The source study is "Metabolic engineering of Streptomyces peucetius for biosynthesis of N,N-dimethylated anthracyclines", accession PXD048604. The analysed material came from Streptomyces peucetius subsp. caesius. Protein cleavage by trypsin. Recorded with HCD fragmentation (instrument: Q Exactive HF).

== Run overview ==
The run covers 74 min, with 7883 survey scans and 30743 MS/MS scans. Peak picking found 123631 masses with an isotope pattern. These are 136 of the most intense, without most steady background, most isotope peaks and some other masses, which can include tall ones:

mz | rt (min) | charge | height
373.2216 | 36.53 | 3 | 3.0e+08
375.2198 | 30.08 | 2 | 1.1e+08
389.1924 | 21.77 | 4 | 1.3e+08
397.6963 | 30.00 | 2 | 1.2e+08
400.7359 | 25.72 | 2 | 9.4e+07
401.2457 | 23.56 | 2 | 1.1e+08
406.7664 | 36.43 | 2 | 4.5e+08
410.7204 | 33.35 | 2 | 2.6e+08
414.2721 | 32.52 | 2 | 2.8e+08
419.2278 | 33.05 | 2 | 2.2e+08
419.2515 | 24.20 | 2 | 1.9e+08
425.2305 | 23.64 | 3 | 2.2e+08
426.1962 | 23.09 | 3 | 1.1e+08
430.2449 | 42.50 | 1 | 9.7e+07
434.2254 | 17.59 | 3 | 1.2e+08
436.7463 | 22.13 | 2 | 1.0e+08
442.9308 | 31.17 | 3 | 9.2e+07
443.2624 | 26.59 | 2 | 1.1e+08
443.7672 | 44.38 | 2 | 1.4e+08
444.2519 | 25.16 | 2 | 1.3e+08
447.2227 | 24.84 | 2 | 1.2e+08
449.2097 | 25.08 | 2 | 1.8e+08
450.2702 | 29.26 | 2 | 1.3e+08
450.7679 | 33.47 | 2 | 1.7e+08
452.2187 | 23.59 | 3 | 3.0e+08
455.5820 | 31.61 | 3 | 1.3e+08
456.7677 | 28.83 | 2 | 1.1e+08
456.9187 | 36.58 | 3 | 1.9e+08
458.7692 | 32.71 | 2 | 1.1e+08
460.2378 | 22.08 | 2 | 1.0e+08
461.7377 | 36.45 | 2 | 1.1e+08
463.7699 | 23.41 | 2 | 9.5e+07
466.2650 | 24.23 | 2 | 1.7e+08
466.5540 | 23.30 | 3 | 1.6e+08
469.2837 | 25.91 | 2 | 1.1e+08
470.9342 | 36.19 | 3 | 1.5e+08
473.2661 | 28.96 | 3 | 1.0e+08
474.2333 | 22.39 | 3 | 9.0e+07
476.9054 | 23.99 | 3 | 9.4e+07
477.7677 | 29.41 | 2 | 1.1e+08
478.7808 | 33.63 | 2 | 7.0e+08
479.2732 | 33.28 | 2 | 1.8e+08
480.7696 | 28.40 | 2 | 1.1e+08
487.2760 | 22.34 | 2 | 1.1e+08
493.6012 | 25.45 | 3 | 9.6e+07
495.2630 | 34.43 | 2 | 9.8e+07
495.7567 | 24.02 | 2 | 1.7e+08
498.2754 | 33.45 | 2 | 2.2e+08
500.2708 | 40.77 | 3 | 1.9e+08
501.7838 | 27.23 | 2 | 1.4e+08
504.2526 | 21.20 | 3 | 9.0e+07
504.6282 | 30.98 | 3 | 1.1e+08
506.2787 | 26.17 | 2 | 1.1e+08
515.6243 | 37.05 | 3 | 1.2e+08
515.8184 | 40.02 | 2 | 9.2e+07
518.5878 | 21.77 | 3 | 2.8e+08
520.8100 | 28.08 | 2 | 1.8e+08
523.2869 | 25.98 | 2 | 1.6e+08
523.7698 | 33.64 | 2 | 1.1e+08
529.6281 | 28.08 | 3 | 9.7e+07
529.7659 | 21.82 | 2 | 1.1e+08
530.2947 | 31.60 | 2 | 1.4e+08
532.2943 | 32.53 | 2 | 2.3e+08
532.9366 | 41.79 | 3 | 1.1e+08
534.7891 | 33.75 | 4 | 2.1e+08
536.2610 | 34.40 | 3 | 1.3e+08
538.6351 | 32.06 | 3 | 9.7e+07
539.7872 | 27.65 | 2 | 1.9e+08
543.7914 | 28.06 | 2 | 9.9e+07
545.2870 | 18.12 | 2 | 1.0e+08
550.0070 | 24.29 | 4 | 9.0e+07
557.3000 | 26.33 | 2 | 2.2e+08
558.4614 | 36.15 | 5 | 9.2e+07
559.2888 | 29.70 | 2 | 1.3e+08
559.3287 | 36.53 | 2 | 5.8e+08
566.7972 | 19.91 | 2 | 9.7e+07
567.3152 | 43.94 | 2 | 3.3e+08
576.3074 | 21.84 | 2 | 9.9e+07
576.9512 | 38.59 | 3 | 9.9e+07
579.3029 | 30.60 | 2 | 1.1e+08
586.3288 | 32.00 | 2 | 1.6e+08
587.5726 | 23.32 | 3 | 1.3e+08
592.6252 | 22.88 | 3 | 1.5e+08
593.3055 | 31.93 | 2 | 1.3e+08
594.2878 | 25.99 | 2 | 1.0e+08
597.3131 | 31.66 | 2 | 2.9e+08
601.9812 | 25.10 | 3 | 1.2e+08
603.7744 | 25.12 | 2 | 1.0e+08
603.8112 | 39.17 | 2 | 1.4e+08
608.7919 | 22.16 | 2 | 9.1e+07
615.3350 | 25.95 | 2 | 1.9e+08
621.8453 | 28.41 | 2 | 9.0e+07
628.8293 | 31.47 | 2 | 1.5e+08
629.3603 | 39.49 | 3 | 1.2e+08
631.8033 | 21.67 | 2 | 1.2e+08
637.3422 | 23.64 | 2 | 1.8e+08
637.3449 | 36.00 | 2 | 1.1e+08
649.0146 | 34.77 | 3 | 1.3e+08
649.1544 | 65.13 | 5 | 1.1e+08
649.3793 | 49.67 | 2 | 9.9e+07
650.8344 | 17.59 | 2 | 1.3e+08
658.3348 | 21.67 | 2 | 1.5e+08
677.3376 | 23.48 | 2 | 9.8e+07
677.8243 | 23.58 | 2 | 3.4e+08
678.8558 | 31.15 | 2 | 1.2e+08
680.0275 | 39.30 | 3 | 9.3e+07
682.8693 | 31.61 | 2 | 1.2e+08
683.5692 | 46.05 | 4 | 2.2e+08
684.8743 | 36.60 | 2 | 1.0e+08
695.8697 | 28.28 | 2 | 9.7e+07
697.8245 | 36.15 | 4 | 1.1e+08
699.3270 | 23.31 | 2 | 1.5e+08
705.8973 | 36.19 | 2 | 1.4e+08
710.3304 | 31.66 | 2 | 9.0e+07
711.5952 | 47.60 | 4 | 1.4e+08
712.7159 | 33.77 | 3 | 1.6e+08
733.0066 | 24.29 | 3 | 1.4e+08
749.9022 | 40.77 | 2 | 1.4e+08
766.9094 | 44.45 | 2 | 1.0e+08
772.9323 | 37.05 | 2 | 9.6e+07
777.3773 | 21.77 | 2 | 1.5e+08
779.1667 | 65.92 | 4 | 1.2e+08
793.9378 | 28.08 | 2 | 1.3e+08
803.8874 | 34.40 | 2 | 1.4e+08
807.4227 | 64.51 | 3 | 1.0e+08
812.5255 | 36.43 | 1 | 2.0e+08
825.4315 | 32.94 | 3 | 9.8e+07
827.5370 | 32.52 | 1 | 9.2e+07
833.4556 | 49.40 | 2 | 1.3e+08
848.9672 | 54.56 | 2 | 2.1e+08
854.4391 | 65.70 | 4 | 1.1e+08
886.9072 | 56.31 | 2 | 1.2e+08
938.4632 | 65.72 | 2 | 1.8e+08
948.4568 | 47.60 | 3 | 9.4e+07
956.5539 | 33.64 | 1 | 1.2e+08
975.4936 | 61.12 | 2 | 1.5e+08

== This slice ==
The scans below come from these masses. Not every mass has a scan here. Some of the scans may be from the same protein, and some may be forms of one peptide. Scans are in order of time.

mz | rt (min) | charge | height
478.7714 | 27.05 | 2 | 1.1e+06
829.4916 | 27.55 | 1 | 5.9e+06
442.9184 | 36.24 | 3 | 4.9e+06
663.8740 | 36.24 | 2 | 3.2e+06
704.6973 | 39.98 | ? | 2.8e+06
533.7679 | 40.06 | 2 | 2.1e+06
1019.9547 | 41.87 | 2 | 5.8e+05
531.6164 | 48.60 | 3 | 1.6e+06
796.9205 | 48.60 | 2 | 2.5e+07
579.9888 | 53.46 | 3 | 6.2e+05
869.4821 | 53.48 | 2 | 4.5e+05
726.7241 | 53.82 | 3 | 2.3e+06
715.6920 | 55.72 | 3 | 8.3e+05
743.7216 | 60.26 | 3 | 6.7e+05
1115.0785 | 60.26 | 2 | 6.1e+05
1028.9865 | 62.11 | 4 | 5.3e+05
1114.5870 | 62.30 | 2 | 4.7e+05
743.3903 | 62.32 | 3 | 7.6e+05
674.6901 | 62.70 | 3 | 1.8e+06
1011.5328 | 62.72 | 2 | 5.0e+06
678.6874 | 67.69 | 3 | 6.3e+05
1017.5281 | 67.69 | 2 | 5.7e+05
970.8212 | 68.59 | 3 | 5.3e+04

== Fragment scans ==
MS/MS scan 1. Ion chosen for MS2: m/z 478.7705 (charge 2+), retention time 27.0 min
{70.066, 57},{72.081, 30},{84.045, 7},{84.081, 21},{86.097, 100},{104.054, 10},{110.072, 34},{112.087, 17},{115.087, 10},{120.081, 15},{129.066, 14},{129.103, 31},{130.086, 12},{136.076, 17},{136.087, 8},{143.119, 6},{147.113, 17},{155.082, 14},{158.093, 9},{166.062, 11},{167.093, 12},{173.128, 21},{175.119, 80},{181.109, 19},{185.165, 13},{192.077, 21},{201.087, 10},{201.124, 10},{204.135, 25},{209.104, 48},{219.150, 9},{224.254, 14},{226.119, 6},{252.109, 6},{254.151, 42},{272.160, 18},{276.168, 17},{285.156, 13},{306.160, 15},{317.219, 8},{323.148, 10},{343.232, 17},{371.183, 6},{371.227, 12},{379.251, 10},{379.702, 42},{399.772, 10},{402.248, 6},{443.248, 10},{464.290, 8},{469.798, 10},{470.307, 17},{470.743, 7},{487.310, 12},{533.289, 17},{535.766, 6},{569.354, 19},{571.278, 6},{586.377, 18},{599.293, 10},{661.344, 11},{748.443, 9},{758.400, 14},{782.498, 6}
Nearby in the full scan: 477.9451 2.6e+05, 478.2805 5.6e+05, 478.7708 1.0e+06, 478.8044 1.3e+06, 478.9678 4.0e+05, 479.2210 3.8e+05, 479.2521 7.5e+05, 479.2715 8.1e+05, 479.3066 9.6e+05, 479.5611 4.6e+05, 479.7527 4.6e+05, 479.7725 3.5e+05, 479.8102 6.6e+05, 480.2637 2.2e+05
Fragment assignments: [(147.113, "y1 +K"), (204.135, "y2 +G"), (317.219, "y3 +L"), (464.290, "y4 +F"), (748.443, "y7 +NAV"), (443.248, "y8 2+ +H"), (209.104, "b2 +AH"), (323.148, "b3 +N"), (129.103, "y1-H2O"), (130.086, "y1-NH3"), (181.109, "a2"), (285.156, "internal-NAV"), (72.081, "immonium V"), (84.081, "immonium K-NH3"), (86.097, "immonium L/I"), (110.072, "immonium H"), (120.081, "immonium F")]
Best hit: AHNAVFLGK
Confidence in the match: 99%
Protein: Amidase (OGH68_12845, A0ABY6I5K7)

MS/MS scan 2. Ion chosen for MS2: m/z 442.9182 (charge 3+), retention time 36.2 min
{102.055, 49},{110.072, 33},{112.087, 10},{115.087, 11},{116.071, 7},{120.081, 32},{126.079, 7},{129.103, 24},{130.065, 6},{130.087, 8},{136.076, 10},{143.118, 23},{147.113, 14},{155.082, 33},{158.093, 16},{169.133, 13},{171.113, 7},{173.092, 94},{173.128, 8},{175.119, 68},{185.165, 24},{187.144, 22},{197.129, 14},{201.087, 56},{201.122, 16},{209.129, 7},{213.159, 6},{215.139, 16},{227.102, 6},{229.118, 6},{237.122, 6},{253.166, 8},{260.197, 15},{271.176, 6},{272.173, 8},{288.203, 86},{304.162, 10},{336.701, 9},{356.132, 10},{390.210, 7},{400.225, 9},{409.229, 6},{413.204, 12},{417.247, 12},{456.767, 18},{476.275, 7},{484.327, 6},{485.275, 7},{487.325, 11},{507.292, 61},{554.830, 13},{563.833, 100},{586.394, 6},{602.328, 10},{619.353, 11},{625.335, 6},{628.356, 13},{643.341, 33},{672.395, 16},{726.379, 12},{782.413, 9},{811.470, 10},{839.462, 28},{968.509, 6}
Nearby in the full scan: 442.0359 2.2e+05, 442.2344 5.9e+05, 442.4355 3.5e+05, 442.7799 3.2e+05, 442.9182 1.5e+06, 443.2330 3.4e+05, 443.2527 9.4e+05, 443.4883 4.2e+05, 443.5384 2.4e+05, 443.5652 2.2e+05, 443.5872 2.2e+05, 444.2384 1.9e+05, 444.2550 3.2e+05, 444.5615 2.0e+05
Fragment assignments: [(175.119, "y1 +R"), (288.203, "y2 +I"), (417.247, "y3 +E"), (209.129, "y3 2+"), (643.341, "y5 +PE"), (400.225, "y6 2+ +R"), (456.767, "y7 2+ +I"), (507.292, "y8 2+ +T"), (563.833, "y9 2+ +L"), (628.356, "y10 2+ +E"), (201.087, "b2 +AE"), (158.093, "y1-NH3"), (271.176, "y2-NH3"), (625.335, "y5-H2O"), (782.413, "y6-NH3"), (554.830, "y9-H2O 2+"), (619.353, "y10-H2O 2+"), (173.092, "a2"), (187.144, "internal-LT-CO"), (197.129, "internal-LT-H2O"), (215.139, "internal-LT"), (227.102, "internal-PE"), (484.327, "internal-LTIR"), (102.055, "immonium E"), (112.087, "immonium R-NH3")]
Best hit: AELTIRPEEIR
Confidence in the match: 99%
Protein: ATP synthase subunit alpha (atpA, A0ABY6IC07)

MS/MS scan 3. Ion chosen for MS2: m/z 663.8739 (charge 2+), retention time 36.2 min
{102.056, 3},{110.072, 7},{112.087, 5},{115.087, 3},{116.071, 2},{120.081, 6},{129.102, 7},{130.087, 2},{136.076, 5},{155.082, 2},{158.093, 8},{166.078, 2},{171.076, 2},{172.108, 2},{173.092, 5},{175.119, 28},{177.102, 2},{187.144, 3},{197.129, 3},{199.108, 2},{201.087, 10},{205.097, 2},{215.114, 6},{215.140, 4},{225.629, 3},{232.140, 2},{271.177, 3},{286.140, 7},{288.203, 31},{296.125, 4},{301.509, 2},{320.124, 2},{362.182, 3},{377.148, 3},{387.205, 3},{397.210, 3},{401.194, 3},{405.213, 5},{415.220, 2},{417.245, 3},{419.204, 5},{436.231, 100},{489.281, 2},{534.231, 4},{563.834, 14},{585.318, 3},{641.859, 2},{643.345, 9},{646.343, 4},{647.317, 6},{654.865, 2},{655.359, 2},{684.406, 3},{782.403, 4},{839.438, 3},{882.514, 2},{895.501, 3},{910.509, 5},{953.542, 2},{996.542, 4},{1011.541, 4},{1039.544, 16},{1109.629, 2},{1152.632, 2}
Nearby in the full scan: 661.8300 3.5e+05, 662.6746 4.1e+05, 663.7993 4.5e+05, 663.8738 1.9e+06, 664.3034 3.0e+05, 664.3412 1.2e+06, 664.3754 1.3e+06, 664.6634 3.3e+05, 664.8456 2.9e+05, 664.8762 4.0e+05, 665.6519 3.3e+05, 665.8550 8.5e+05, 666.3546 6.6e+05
The same neutral mass as scan 2, at another charge and at about the same time. Recurring here: that scan's b2, y1, y2, y3, y5 and y9 2+.
Fragment assignments: [(175.119, "y1 +R"), (288.203, "y2 +I"), (417.245, "y3 +E"), (643.345, "y5 +PE"), (563.834, "y9 2+"), (201.087, "b2 +AE"), (415.220, "b4 +LT"), (684.406, "b6 +IR"), (910.509, "b8 +PE"), (1039.544, "b9 +E"), (1152.632, "b10 +I"), (158.093, "y1-NH3"), (271.177, "y2-NH3"), (895.501, "y7-NH3"), (996.542, "y8-NH3"), (1109.629, "y9-NH3"), (397.210, "b4-H2O"), (173.092, "a2"), (654.865, "precursor-H2O 2+"), (655.359, "precursor-NH3 2+"), (102.056, "immonium E"), (112.087, "immonium R-NH3")]
Best hit: AELTIRPEEIR
Confidence in the match: 99%
Protein: ATP synthase subunit alpha (atpA, A0ABY6IC07)

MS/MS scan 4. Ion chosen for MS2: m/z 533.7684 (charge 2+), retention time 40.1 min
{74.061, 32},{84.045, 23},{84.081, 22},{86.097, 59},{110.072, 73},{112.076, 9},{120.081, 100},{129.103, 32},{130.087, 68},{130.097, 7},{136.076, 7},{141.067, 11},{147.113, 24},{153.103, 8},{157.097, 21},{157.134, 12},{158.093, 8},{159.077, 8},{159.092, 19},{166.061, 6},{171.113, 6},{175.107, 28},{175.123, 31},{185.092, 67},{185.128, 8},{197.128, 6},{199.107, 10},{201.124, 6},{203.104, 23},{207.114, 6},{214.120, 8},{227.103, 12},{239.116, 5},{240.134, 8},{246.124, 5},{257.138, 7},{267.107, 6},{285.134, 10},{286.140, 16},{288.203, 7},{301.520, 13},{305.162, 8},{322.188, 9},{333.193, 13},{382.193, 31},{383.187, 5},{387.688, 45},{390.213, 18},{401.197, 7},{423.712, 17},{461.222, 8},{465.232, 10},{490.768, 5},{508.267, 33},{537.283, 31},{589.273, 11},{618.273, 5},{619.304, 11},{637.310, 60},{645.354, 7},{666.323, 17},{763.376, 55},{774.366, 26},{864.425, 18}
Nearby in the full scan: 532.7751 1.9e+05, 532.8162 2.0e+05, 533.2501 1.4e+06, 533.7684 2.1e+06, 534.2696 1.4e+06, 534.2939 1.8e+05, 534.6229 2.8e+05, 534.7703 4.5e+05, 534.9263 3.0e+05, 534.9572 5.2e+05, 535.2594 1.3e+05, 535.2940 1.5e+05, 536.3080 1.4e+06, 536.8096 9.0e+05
Fragment assignments: [(147.113, "y1 +K"), (333.193, "y2 +W"), (390.213, "y3 +G"), (537.283, "y4 +F"), (666.323, "y5 +E"), (763.376, "y6 +P"), (382.193, "y6 2+"), (864.425, "y7 +T"), (203.104, "b2 +TT"), (129.103, "y1-H2O"), (130.087, "y1-NH3"), (423.712, "y7-H2O 2+"), (185.092, "b2-H2O"), (286.140, "b3-H2O"), (74.061, "a1"), (175.107, "a2"), (171.113, "internal-TP-CO"), (199.107, "internal-TP"), (227.103, "internal-PE"), (84.045, "immonium E-H2O"), (84.081, "immonium K-NH3"), (120.081, "immonium F"), (159.092, "immonium W")]
Best hit: TTTPEFGWK
Confidence in the match: 90%
Protein: Amidase (OGH68_12845, A0ABY6I5K7)

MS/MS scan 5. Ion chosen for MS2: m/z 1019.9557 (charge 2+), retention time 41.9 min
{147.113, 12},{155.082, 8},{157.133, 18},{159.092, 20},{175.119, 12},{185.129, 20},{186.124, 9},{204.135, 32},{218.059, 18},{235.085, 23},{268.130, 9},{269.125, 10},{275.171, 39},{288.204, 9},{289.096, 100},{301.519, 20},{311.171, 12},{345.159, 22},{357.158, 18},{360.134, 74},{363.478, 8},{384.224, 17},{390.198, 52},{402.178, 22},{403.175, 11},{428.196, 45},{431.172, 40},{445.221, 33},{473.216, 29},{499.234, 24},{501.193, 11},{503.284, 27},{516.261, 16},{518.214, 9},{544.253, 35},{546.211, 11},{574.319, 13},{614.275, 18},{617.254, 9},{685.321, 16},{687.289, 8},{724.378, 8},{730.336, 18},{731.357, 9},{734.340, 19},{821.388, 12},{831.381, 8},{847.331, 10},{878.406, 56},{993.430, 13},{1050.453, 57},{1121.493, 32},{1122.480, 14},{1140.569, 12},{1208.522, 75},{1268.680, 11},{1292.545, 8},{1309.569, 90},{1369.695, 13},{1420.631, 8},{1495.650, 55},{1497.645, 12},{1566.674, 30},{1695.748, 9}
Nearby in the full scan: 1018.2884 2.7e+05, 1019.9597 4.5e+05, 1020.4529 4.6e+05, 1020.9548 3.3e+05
Fragment assignments: [(147.113, "y1 +K"), (204.135, "y2 +G"), (275.171, "y3 +A"), (390.198, "y4 +D"), (503.284, "y5 +L"), (574.319, "y6 +A"), (734.340, "y7 +C(+57.02)"), (821.388, "y8 +S"), (878.406, "y9 +G"), (993.430, "y10 +D"), (1050.453, "y11 +G"), (1121.493, "y12 +A"), (1208.522, "y13 +S"), (1309.569, "y14 +T"), (1495.650, "y15 +W"), (1566.674, "y16 +A"), (185.129, "b2 +AL"), (345.159, "b3 +C(+57.02)"), (402.178, "b4 +G"), (473.216, "b5 +A"), (544.253, "b6 +A"), (730.336, "b7 +W"), (831.381, "b8 +T"), (186.124, "y2-H2O"), (1292.545, "y14-NH3"), (157.133, "a2"), (445.221, "a5"), (516.261, "a6"), (218.059, "internal-C(+57.02)G"), (289.096, "internal-C(+57.02)GA"), (360.134, "internal-C(+57.02)GAA"), (159.092, "immonium W")]
Best hit: ALC(+57.02)GAAWTSAGDGSC(+57.02)ALDAGK
Confidence in the match: 99%

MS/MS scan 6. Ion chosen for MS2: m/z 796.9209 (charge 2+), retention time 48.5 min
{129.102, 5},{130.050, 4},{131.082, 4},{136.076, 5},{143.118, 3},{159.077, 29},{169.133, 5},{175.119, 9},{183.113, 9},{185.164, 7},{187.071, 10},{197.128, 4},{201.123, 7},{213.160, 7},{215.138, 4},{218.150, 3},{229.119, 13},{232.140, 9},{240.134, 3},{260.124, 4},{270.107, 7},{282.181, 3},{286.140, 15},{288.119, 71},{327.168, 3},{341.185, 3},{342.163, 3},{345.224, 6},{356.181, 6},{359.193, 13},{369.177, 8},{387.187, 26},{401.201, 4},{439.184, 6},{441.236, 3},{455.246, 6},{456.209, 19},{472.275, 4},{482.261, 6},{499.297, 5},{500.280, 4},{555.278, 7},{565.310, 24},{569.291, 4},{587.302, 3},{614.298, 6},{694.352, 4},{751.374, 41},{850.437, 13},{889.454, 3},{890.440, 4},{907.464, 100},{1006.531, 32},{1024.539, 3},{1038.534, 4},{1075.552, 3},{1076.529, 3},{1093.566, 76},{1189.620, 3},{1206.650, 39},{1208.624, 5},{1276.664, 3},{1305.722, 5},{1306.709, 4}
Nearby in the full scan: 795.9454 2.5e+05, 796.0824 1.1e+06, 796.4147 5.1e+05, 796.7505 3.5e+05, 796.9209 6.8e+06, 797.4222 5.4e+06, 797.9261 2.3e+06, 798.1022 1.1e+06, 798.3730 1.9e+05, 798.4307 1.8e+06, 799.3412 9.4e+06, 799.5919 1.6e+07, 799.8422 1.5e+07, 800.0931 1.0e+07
Fragment assignments: [(175.119, "y1 +R"), (232.140, "y2 +G"), (345.224, "y3 +L"), (565.310, "y5 +GY"), (694.352, "y6 +E"), (751.374, "y7 +G"), (850.437, "y8 +V"), (907.464, "y9 +G"), (1006.531, "y10 +V"), (1093.566, "y11 +S"), (1206.650, "y12 +L"), (1305.722, "y13 +V"), (159.077, "b2 +TG"), (288.119, "b3 +E"), (387.187, "b4 +V"), (587.302, "b6 +LS"), (889.454, "y9-H2O"), (890.440, "y9-NH3"), (1075.552, "y11-H2O"), (1076.529, "y11-NH3"), (1189.620, "y12-NH3"), (270.107, "b3-H2O"), (369.177, "b4-H2O"), (482.261, "b5-H2O"), (569.291, "b6-H2O"), (131.082, "a2"), (260.124, "a3"), (359.193, "a4"), (183.113, "internal-LS-H2O"), (185.164, "internal-VL-CO"), (187.071, "internal-GE"), (201.123, "internal-LS"), (213.160, "internal-VL"), (229.119, "internal-EV"), (286.140, "internal-GEV"), (136.076, "immonium Y")]
Best hit: TGEVLSVGVGEGYLGR
Confidence in the match: 99%
Protein: ATP synthase subunit alpha (atpA, A0ABY6IC07)

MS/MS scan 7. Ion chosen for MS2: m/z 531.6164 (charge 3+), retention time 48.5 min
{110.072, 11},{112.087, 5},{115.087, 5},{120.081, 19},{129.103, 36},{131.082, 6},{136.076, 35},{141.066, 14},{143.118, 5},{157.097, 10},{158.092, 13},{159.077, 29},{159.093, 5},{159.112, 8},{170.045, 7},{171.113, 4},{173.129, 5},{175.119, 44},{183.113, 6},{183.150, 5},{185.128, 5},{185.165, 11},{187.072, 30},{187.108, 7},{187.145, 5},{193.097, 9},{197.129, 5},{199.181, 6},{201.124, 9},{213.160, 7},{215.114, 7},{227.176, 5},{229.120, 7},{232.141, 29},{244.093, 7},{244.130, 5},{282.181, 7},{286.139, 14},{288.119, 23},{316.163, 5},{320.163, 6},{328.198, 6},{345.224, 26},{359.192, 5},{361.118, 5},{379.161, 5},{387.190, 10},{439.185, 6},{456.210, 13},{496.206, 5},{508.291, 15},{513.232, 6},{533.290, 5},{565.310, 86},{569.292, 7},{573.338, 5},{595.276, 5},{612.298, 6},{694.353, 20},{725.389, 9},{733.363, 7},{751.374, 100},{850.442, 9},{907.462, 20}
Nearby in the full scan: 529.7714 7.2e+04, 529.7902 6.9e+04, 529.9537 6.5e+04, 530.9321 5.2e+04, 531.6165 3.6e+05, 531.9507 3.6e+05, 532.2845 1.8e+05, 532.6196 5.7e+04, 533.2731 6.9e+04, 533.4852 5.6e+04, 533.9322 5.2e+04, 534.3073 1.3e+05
The same neutral mass as scan 6, at another charge and at about the same time. The peaks in common include that scan's y1, y2, y3, y5, y6, y7, y8 and y9.
Fragment assignments: [(175.119, "y1 +R"), (232.141, "y2 +G"), (345.224, "y3 +L"), (508.291, "y4 +Y"), (565.310, "y5 +G"), (694.353, "y6 +E"), (751.374, "y7 +G"), (850.442, "y8 +V"), (907.462, "y9 +G"), (159.077, "b2 +TG"), (288.119, "b3 +E"), (387.190, "b4 +V"), (158.092, "y1-NH3"), (215.114, "y2-NH3"), (328.198, "y3-NH3"), (733.363, "y7-H2O"), (141.066, "b2-H2O"), (569.292, "b6-H2O"), (725.389, "b8-H2O"), (131.082, "a2"), (359.192, "a4"), (129.103, "internal-VG-CO"), (143.118, "internal-LG-CO"), (157.097, "internal-VG"), (159.112, "internal-SV-CO"), (171.113, "internal-LG"), (173.129, "internal-LS-CO"), (183.113, "internal-LS-H2O"), (185.165, "internal-VL-CO"), (187.072, "internal-GE"), (187.108, "internal-SV"), (201.124, "internal-LS"), (213.160, "internal-VL"), (229.120, "internal-EV"), (244.093, "internal-GEG"), (244.130, "internal-SVG"), (286.139, "internal-GEV"), (112.087, "immonium R-NH3"), (136.076, "immonium Y")]
Best hit: TGEVLSVGVGEGYLGR
Confidence in the match: 99%
Protein: ATP synthase subunit alpha (atpA, A0ABY6IC07)

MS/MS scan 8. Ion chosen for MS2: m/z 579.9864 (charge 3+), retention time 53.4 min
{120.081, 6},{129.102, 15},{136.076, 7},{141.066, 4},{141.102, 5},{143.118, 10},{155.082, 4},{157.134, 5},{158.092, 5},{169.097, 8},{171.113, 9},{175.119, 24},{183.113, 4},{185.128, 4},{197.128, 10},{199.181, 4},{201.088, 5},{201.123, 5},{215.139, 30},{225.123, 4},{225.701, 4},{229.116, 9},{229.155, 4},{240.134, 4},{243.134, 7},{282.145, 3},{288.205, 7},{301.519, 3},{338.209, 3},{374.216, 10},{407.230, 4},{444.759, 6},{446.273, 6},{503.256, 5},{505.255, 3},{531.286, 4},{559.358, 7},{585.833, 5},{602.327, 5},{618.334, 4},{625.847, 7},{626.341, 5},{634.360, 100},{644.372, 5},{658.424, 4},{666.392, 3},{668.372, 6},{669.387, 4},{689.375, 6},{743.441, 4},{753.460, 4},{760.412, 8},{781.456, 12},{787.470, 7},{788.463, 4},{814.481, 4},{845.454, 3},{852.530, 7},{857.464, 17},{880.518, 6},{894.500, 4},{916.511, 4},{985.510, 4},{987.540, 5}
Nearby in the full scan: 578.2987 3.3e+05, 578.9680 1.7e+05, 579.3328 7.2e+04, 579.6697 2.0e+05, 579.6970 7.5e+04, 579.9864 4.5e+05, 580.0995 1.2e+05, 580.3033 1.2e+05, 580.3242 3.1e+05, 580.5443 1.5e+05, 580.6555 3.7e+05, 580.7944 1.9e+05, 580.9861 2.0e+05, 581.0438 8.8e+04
Fragment assignments: [(175.119, "y1 +R"), (374.216, "y4 +AGA"), (503.256, "y5 +E"), (602.327, "y6 +V"), (585.833, "y11 2+"), (634.360, "y12 2+ +P"), (243.134, "b2 +EL"), (894.500, "b8"), (158.092, "y1-NH3"), (625.847, "y12-NH3 2+"), (225.123, "b2-H2O"), (338.209, "b3-H2O"), (215.139, "a2"), (143.118, "internal-GL-CO"), (155.082, "internal-PG"), (171.113, "internal-GL"), (201.088, "internal-EA"), (201.123, "internal-LD-CO"), (229.116, "internal-LD"), (666.392, "internal-PGLREI")]
Best hit: ELLDPGLREIVEAGAR
Confidence in the match: 90%
Protein: Amidase (OGH68_12845, A0ABY6I5K7)

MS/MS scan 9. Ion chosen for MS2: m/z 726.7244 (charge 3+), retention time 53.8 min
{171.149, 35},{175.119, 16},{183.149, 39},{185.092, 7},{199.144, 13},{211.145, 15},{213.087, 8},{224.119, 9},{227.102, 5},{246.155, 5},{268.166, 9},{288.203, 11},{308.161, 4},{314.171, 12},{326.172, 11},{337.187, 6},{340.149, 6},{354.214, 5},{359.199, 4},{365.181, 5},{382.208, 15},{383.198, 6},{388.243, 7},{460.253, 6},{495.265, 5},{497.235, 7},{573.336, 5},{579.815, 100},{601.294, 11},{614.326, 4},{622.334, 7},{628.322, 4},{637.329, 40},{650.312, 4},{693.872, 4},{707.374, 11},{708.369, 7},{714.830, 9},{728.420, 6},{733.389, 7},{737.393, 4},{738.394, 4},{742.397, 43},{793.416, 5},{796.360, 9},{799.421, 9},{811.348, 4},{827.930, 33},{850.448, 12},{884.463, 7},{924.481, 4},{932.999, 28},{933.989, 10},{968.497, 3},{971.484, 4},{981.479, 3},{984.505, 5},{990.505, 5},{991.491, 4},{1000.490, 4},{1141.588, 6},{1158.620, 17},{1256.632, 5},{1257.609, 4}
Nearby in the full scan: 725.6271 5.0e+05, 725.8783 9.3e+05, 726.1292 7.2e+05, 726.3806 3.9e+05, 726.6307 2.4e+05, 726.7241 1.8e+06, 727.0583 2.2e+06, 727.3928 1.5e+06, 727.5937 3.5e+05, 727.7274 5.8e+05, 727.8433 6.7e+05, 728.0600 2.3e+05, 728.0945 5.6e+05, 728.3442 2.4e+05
Fragment assignments: [(175.119, "y1 +R"), (388.243, "y3 +GR"), (1158.620, "y11"), (579.815, "y11 2+"), (637.329, "y12 2+ +D"), (693.872, "y13 2+ +I"), (742.397, "y14 2+ +P"), (799.421, "y15 2+ +N"), (827.930, "y16 2+ +G"), (884.463, "y17 2+ +L"), (932.999, "y18 2+ +P"), (622.334, "y18 3+"), (990.505, "y19 2+ +D"), (199.144, "b2 +VV"), (314.171, "b3 +D"), (971.484, "y9-NH3"), (1141.588, "y11-NH3"), (1256.632, "y12-NH3"), (628.322, "y12-H2O 2+"), (733.389, "y14-H2O 2+"), (924.481, "y18-NH3 2+"), (171.149, "a2"), (183.149, "internal-PL-CO"), (185.092, "internal-DP-CO"), (211.145, "internal-PL"), (213.087, "internal-DP"), (268.166, "internal-PLG"), (326.172, "internal-DPL"), (382.208, "internal-PLGN")]
Best hit: VVDPLGNPIDGLGEIATEGRR
Confidence in the match: 99%
Protein: ATP synthase subunit alpha (atpA, A0ABY6IC07)

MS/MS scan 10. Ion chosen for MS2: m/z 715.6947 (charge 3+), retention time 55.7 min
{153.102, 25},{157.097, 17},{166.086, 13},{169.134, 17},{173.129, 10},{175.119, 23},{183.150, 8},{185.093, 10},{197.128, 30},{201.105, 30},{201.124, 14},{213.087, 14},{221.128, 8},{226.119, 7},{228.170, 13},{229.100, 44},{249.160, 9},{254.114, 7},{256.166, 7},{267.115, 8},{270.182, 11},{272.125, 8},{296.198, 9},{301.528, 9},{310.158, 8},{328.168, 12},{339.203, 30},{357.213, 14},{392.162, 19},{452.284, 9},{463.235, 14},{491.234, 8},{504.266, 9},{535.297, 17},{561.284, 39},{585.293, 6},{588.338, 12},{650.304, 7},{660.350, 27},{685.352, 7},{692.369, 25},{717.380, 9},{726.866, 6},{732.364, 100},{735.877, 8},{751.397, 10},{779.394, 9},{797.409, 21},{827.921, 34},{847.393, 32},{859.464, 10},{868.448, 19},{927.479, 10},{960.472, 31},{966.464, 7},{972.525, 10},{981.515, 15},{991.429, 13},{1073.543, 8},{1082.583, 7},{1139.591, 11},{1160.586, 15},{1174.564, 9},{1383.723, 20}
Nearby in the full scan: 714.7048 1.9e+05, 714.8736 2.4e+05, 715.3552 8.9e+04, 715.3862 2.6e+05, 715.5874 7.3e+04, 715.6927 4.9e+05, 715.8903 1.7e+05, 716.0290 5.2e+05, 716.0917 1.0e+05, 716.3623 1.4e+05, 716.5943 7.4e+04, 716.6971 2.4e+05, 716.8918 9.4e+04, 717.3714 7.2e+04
Fragment assignments: [(175.119, "y1 +R"), (504.266, "y4 +PMT"), (561.284, "y5 +G"), (660.350, "y6 +V"), (797.409, "y7 +H"), (868.448, "y8 +A"), (981.515, "y9 +L"), (1082.583, "y10 +T"), (1139.591, "y11 +G"), (1383.723, "y13 +PF"), (692.369, "y13 2+"), (735.877, "y14 2+ +S"), (779.394, "y15 2+ +S"), (827.921, "y16 2+ +P"), (197.128, "b2 +VP"), (328.168, "b3 +M"), (491.234, "b4 +Y"), (726.866, "y14-H2O 2+"), (966.464, "y18-NH3 2+"), (310.158, "b3-H2O"), (169.134, "a2"), (463.235, "a4"), (254.114, "internal-PSS-H2O"), (272.125, "internal-PSS"), (392.162, "internal-PMY")]
Best hit: VPMYPSSPFGTLAHVGPMTR
Confidence in the match: 99%
Protein: Amidase (OGH68_12845, A0ABY6I5K7)

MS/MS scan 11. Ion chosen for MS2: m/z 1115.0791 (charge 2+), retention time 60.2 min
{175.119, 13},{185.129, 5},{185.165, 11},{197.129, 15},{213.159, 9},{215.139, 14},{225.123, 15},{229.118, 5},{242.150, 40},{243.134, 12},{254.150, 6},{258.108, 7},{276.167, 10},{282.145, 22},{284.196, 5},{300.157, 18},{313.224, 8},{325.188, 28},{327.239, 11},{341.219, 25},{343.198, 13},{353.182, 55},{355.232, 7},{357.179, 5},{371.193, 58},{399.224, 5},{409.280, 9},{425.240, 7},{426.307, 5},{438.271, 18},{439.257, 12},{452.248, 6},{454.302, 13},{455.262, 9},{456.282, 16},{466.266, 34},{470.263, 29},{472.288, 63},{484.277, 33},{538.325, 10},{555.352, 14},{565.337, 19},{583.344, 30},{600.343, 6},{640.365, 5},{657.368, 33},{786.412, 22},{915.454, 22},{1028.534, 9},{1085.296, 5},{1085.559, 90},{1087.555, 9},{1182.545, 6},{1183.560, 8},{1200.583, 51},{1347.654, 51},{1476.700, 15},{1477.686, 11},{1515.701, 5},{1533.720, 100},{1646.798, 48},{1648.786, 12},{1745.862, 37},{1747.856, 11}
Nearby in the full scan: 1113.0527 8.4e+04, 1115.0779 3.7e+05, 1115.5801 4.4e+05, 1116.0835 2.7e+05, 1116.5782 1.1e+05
Fragment assignments: [(175.119, "y1 +R"), (276.167, "y2 +T"), (472.288, "y4 +PV"), (600.343, "y5 +Q"), (657.368, "y6 +G"), (786.412, "y7 +E"), (915.454, "y8 +E"), (1028.534, "y9 +I"), (1085.559, "y10 +G"), (1200.583, "y11 +N(+0.98)"), (1347.654, "y12 +F"), (1476.700, "y13 +E"), (1533.720, "y14 +G"), (1646.798, "y15 +L"), (1745.862, "y16 +V"), (243.134, "b2 +EI"), (300.157, "b3 +G"), (371.193, "b4 +A"), (484.277, "b5 +I"), (583.344, "b6 +V"), (455.262, "y4-NH3"), (1183.560, "y11-NH3"), (1515.701, "y14-H2O"), (225.123, "b2-H2O"), (282.145, "b3-H2O"), (353.182, "b4-H2O"), (466.266, "b5-H2O"), (565.337, "b6-H2O"), (215.139, "a2"), (343.198, "a4"), (456.282, "a5"), (555.352, "a6"), (185.129, "internal-AI"), (185.165, "internal-IV-CO"), (197.129, "internal-PV"), (213.159, "internal-IV"), (242.150, "internal-IGA"), (284.196, "internal-AIV"), (325.188, "internal-QPV"), (341.219, "internal-GAIV"), (355.232, "internal-IGAI"), (399.224, "internal-VLGE")]
Best hit: EIGAIVLGEFN(+0.98)GIEEGQPVTR
Confidence in the match: 99%
Protein: ATP synthase subunit alpha (atpA, A0ABY6IC07)

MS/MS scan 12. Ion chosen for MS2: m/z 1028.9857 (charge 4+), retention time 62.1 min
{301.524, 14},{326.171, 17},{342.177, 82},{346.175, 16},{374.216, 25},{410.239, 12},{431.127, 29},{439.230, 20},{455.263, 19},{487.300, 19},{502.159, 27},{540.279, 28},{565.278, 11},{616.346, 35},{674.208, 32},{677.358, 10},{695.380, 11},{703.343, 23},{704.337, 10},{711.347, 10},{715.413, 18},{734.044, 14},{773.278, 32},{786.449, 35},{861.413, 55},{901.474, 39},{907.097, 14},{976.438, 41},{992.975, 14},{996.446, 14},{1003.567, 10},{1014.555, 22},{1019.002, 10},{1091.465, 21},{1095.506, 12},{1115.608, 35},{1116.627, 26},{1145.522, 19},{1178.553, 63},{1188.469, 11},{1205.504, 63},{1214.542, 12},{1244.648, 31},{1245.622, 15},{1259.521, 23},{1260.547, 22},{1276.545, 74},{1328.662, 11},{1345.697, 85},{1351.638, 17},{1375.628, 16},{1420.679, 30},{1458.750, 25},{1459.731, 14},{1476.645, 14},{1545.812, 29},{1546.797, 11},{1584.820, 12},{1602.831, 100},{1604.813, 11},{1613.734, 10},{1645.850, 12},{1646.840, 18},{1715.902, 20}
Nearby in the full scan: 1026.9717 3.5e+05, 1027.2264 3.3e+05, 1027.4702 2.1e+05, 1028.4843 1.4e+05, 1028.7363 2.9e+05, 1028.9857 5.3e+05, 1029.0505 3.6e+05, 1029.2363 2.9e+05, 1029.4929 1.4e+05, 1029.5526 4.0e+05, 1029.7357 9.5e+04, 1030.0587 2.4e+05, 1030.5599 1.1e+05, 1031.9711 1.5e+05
Fragment assignments: [(439.230, "y3 +TYR"), (540.279, "y4 +T"), (703.343, "y5 +Y"), (861.413, "y7 +GT"), (976.438, "y8 +D"), (1091.465, "y9 +D"), (1205.504, "y10 +N"), (1276.545, "y11 +A"), (1375.628, "y12 +V"), (1476.645, "y13 +T"), (1188.469, "y10-NH3"), (1259.521, "y11-NH3"), (1214.542, "b12-NH3"), (1613.734, "b16-NH3"), (1178.553, "b23-NH3 2+")]
Best hit: C(+57.02)ATDAGDVIKAEKDGVIQEVSADYVTVANDDGTYTTYR via the M+2 peak
Confidence in the match: 85%

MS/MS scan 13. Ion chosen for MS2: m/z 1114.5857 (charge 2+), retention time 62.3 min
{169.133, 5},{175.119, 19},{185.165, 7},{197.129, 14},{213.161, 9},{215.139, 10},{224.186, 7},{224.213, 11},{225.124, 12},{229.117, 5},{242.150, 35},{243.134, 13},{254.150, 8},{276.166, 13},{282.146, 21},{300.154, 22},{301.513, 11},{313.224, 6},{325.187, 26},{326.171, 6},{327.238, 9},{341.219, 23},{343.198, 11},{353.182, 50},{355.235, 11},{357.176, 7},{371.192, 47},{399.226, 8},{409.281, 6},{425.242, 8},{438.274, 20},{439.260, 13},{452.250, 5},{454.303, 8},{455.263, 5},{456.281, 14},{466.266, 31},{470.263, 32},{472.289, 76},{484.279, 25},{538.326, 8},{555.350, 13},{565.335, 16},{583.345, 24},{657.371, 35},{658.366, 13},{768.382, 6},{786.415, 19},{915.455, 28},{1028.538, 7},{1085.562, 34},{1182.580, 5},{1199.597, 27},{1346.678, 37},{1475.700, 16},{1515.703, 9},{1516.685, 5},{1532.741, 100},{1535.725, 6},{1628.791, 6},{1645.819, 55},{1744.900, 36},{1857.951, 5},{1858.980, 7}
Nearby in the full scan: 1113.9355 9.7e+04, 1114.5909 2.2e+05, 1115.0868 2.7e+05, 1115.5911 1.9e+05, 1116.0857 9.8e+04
Against scan 11, this peptide measures about 0.99 Da lighter. The peaks in common include that scan's y1, y2, y4, y6, y7, y8, y9 and y10. Moved by the same mass: that scan's y11 to 1199.597, y12 to 1346.678, y13 to 1475.700, y14 to 1532.741, y15 to 1645.819.
Fragment assignments: [(175.119, "y1 +R"), (276.166, "y2 +T"), (472.289, "y4 +PV"), (657.371, "y6 +GQ"), (786.415, "y7 +E"), (915.455, "y8 +E"), (1028.538, "y9 +I"), (1085.562, "y10 +G"), (1199.597, "y11 +N"), (1346.678, "y12 +F"), (1475.700, "y13 +E"), (1532.741, "y14 +G"), (1645.819, "y15 +L"), (1744.900, "y16 +V"), (1857.951, "y17 +I"), (243.134, "b2 +EI"), (300.154, "b3 +G"), (371.192, "b4 +A"), (484.279, "b5 +I"), (583.345, "b6 +V"), (1628.791, "b16"), (455.263, "y4-NH3"), (1182.580, "y11-NH3"), (1515.703, "y14-NH3"), (225.124, "b2-H2O"), (282.146, "b3-H2O"), (353.182, "b4-H2O"), (466.266, "b5-H2O"), (565.335, "b6-H2O"), (215.139, "a2"), (343.198, "a4"), (456.281, "a5"), (555.350, "a6"), (169.133, "internal-PV-CO"), (185.165, "internal-IV-CO"), (197.129, "internal-PV"), (213.161, "internal-IV"), (242.150, "internal-IGA"), (325.187, "internal-QPV"), (341.219, "internal-GAIV"), (355.235, "internal-IGAI"), (399.226, "internal-VLGE")]
Best hit: EIGAIVLGEFNGIEEGQPVTR
Confidence in the match: 99%
Protein: ATP synthase subunit alpha (atpA, A0ABY6IC07)

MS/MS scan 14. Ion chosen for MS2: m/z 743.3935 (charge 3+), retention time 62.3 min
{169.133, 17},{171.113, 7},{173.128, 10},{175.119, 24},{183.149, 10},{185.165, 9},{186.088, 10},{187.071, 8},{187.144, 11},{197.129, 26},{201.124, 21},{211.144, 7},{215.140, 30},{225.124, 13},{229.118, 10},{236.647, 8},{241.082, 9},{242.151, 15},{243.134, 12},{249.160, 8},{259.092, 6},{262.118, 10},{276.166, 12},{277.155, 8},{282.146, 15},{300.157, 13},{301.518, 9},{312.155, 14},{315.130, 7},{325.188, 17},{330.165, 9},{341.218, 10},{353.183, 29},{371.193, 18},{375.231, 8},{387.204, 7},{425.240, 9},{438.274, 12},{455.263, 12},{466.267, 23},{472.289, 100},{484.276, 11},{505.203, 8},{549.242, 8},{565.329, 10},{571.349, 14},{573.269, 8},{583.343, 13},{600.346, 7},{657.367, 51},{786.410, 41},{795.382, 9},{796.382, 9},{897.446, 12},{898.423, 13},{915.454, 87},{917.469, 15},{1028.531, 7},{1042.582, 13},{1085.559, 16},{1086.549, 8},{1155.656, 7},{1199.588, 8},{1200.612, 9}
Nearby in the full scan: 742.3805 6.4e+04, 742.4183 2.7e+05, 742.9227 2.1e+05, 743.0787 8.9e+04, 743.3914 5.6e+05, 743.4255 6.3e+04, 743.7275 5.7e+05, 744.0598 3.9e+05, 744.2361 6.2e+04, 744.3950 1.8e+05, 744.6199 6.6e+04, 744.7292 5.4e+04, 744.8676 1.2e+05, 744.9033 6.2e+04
Same neutral mass as scan 13, in a different charge state and at about the same time. The peaks in common include scan 13's y2, y4, y6, y7, y8, y9, y10 and y11.
Fragment assignments: [(175.119, "y1 +R"), (276.166, "y2 +T"), (375.231, "y3 +V"), (472.289, "y4 +P"), (236.647, "y4 2+"), (600.346, "y5 +Q"), (657.367, "y6 +G"), (786.410, "y7 +E"), (915.454, "y8 +E"), (1028.531, "y9 +I"), (1085.559, "y10 +G"), (1199.588, "y11 +N"), (243.134, "b2 +EI"), (300.157, "b3 +G"), (371.193, "b4 +A"), (484.276, "b5 +I"), (583.343, "b6 +V"), (1200.612, "b12"), (455.263, "y4-NH3"), (897.446, "y8-H2O"), (898.423, "y8-NH3"), (225.124, "b2-H2O"), (282.146, "b3-H2O"), (353.183, "b4-H2O"), (466.267, "b5-H2O"), (565.329, "b6-H2O"), (215.140, "a2"), (169.133, "internal-PV-CO"), (171.113, "internal-IG"), (173.128, "internal-VT-CO"), (186.088, "internal-GQ"), (187.071, "internal-GE"), (197.129, "internal-PV"), (201.124, "internal-VT"), (241.082, "internal-EE-H2O"), (242.151, "internal-IGA"), (259.092, "internal-EE"), (262.118, "internal-FN"), (315.130, "internal-EGQ"), (325.188, "internal-QPV"), (341.218, "internal-GAIV")]
Best hit: EIGAIVLGEFNGIEEGQPVTR
Confidence in the match: 99%
Protein: ATP synthase subunit alpha (atpA, A0ABY6IC07)

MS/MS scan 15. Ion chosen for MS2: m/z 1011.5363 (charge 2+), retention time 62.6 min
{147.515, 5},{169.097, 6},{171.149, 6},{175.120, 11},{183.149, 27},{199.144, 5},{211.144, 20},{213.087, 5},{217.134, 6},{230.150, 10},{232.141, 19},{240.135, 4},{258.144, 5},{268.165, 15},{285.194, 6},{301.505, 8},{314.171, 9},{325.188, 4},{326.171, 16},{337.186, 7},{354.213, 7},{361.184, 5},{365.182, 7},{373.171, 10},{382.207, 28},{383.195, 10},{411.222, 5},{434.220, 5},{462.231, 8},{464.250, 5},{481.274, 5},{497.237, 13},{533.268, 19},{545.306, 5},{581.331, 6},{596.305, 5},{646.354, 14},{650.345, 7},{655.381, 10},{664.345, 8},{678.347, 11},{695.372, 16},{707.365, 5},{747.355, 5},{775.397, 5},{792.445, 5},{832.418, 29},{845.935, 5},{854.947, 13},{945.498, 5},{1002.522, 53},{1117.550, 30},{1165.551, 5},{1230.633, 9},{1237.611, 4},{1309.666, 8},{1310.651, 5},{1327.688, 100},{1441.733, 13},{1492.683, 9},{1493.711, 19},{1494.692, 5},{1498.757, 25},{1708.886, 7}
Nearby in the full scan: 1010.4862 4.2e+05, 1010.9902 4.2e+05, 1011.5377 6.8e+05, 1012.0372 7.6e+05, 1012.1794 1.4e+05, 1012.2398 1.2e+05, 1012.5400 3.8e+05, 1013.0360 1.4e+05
Relative to scan 9, this peptide measures about 156.09 Da lighter. Shared peaks include that scan's b2, b3 and y1. Shifted by that mass, divided by the ion's charge: that scan's y11 to 1002.522 (y10 here), y14 2+ to 664.345 (y13 2+ here), y18 2+ to 854.947 (y17 2+ here).
Fragment assignments: [(175.120, "y1 +R"), (232.141, "y2 +G"), (361.184, "y3 +E"), (462.231, "y4 +T"), (533.268, "y5 +A"), (646.354, "y6 +I"), (775.397, "y7 +E"), (832.418, "y8 +G"), (945.498, "y9 +L"), (1002.522, "y10 +G"), (1117.550, "y11 +D"), (1230.633, "y12 +I"), (1327.688, "y13 +P"), (664.345, "y13 2+"), (1441.733, "y14 +N"), (1498.757, "y15 +G"), (1708.886, "y17 +PL"), (854.947, "y17 2+"), (199.144, "b2 +VV"), (314.171, "b3 +D"), (411.222, "b4 +P"), (581.331, "b6 +LG"), (695.372, "b7 +N"), (1309.666, "y13-H2O"), (1310.651, "y13-NH3"), (845.935, "y17-H2O 2+"), (678.347, "b7-NH3"), (171.149, "a2"), (183.149, "internal-PL-CO"), (211.144, "internal-PL"), (213.087, "internal-DP"), (268.165, "internal-PLG"), (325.188, "internal-NPI"), (326.171, "internal-DPL"), (382.207, "internal-PLGN"), (383.195, "internal-DPLG")]
Best hit: VVDPLGNPIDGLGEIATEGR
Confidence in the match: 99%
Protein: ATP synthase subunit alpha (atpA, A0ABY6IC07)

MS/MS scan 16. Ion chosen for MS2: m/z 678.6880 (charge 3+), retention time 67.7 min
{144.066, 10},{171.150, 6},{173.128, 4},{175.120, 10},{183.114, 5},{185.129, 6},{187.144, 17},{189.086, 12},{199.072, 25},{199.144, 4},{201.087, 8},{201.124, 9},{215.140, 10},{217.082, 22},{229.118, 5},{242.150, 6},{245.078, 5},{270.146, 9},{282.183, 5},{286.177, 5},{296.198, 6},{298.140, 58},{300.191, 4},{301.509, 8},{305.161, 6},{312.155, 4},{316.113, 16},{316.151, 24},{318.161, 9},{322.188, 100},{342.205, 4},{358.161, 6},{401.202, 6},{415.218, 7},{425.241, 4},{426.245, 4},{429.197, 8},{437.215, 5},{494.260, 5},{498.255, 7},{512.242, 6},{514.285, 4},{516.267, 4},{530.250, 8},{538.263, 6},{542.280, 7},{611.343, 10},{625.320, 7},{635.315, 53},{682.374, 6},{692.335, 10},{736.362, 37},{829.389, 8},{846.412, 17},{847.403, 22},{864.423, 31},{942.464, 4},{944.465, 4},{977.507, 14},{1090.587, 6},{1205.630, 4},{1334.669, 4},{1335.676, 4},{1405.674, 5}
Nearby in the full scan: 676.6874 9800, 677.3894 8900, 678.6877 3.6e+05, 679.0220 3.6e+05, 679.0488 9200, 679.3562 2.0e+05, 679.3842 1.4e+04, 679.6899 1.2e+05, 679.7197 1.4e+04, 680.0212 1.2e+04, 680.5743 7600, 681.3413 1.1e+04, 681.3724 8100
Fragment assignments: [(175.120, "y1 +R"), (322.188, "y2 +F"), (437.215, "y3 +D"), (538.263, "y4 +T"), (635.315, "y5 +P"), (318.161, "y5 2+"), (736.362, "y6 +T"), (864.423, "y7 +Q"), (977.507, "y8 +L"), (1090.587, "y9 +L"), (1205.630, "y10 +D"), (1334.669, "y11 +E"), (217.082, "b2 +DT"), (316.151, "b3 +V"), (415.218, "b4 +V"), (516.267, "b5 +T"), (944.465, "b9"), (305.161, "y2-NH3"), (846.412, "y7-H2O"), (847.403, "y7-NH3"), (199.072, "b2-H2O"), (298.140, "b3-H2O"), (498.255, "b5-H2O"), (611.343, "b6-H2O"), (682.374, "b7-H2O"), (189.086, "a2"), (171.150, "internal-VV-CO"), (173.128, "internal-TV-CO"), (183.114, "internal-TV-H2O"), (185.129, "internal-LA"), (187.144, "internal-TL-CO"), (199.144, "internal-VV"), (201.087, "internal-AE"), (201.124, "internal-TV"), (215.140, "internal-TL"), (229.118, "internal-DL"), (242.150, "internal-LQ"), (245.078, "internal-ED"), (282.183, "internal-TVV-H2O"), (286.177, "internal-TLA"), (300.191, "internal-TVV"), (316.113, "internal-AED"), (342.205, "internal-DLL"), (358.161, "internal-EDL"), (429.197, "internal-LAED"), (1335.676, "y11 M+1")]
Best hit: DTVVTLAEDLLQTPTDFR
Confidence in the match: 99%

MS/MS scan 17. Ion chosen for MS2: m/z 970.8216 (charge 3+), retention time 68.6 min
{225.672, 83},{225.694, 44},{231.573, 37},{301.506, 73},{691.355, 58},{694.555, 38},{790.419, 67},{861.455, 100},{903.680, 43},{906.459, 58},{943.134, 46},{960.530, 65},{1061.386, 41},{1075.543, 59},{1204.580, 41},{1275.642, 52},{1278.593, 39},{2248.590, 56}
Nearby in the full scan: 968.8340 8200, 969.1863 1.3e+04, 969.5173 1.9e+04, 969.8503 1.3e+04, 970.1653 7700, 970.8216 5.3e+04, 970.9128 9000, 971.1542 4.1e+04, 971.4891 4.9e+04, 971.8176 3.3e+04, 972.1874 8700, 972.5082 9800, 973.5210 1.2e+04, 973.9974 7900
Fragment assignments: [(691.355, "y6"), (790.419, "y7 +V"), (861.455, "y8 +A"), (960.530, "y9 +V"), (1075.543, "y10 +D"), (1204.580, "y11 +E"), (1275.642, "y12 +A"), (906.459, "b9")]
Best hit: LHEGADAVLAEGLDMLAEDVAVNTAMVR
Confidence in the match: 90%

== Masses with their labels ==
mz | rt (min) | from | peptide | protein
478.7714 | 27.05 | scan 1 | AHNAVFLGK | Amidase (A0ABY6I5K7)
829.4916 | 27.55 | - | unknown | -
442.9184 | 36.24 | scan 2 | AELTIRPEEIR | atpA
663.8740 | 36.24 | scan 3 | AELTIRPEEIR | atpA
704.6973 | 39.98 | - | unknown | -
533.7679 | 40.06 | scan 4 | TTTPEFGWK | Amidase (A0ABY6I5K7)
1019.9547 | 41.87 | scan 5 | ALC(+57.02)GAAWTSAGDGSC(+57.02)ALDAGK | -
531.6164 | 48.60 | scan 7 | TGEVLSVGVGEGYLGR | atpA
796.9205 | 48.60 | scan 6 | TGEVLSVGVGEGYLGR | atpA
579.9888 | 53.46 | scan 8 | ELLDPGLREIVEAGAR | Amidase (A0ABY6I5K7)
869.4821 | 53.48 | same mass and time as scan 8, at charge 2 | ELLDPGLREIVEAGAR | Amidase (A0ABY6I5K7)
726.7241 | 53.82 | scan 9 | VVDPLGNPIDGLGEIATEGRR | atpA
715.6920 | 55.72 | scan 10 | VPMYPSSPFGTLAHVGPMTR | Amidase (A0ABY6I5K7)
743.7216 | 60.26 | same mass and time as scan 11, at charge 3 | EIGAIVLGEFN(+0.98)GIEEGQPVTR | atpA
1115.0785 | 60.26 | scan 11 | EIGAIVLGEFN(+0.98)GIEEGQPVTR | atpA
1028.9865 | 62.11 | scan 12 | C(+57.02)ATDAGDVIKAEKDGVIQEVSADYVTVANDDGTYTTYR via the M+2 peak | -
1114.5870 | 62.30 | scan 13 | EIGAIVLGEFNGIEEGQPVTR | atpA
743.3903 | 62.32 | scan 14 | EIGAIVLGEFNGIEEGQPVTR | atpA
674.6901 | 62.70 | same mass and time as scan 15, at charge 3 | VVDPLGNPIDGLGEIATEGR | atpA
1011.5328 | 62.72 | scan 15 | VVDPLGNPIDGLGEIATEGR | atpA
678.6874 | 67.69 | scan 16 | DTVVTLAEDLLQTPTDFR | -
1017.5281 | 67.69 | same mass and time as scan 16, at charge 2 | DTVVTLAEDLLQTPTDFR | -
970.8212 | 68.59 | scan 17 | LHEGADAVLAEGLDMLAEDVAVNTAMVR | -

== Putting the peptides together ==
- Scans 1, 4, 8 and 10: 4 peptides of Amidase (OGH68_12845, A0ABY6I5K7). These scans cover residues 116-133, 201-220 and 331-346 of its 461 residues.
- Scans 2, 3, 6, 7, 9, 11, 13, 14 and 15: 5 peptides of ATP synthase subunit alpha (atpA, A0ABY6IC07). These scans cover residues 2-12 and 74-131 of its 530 residues.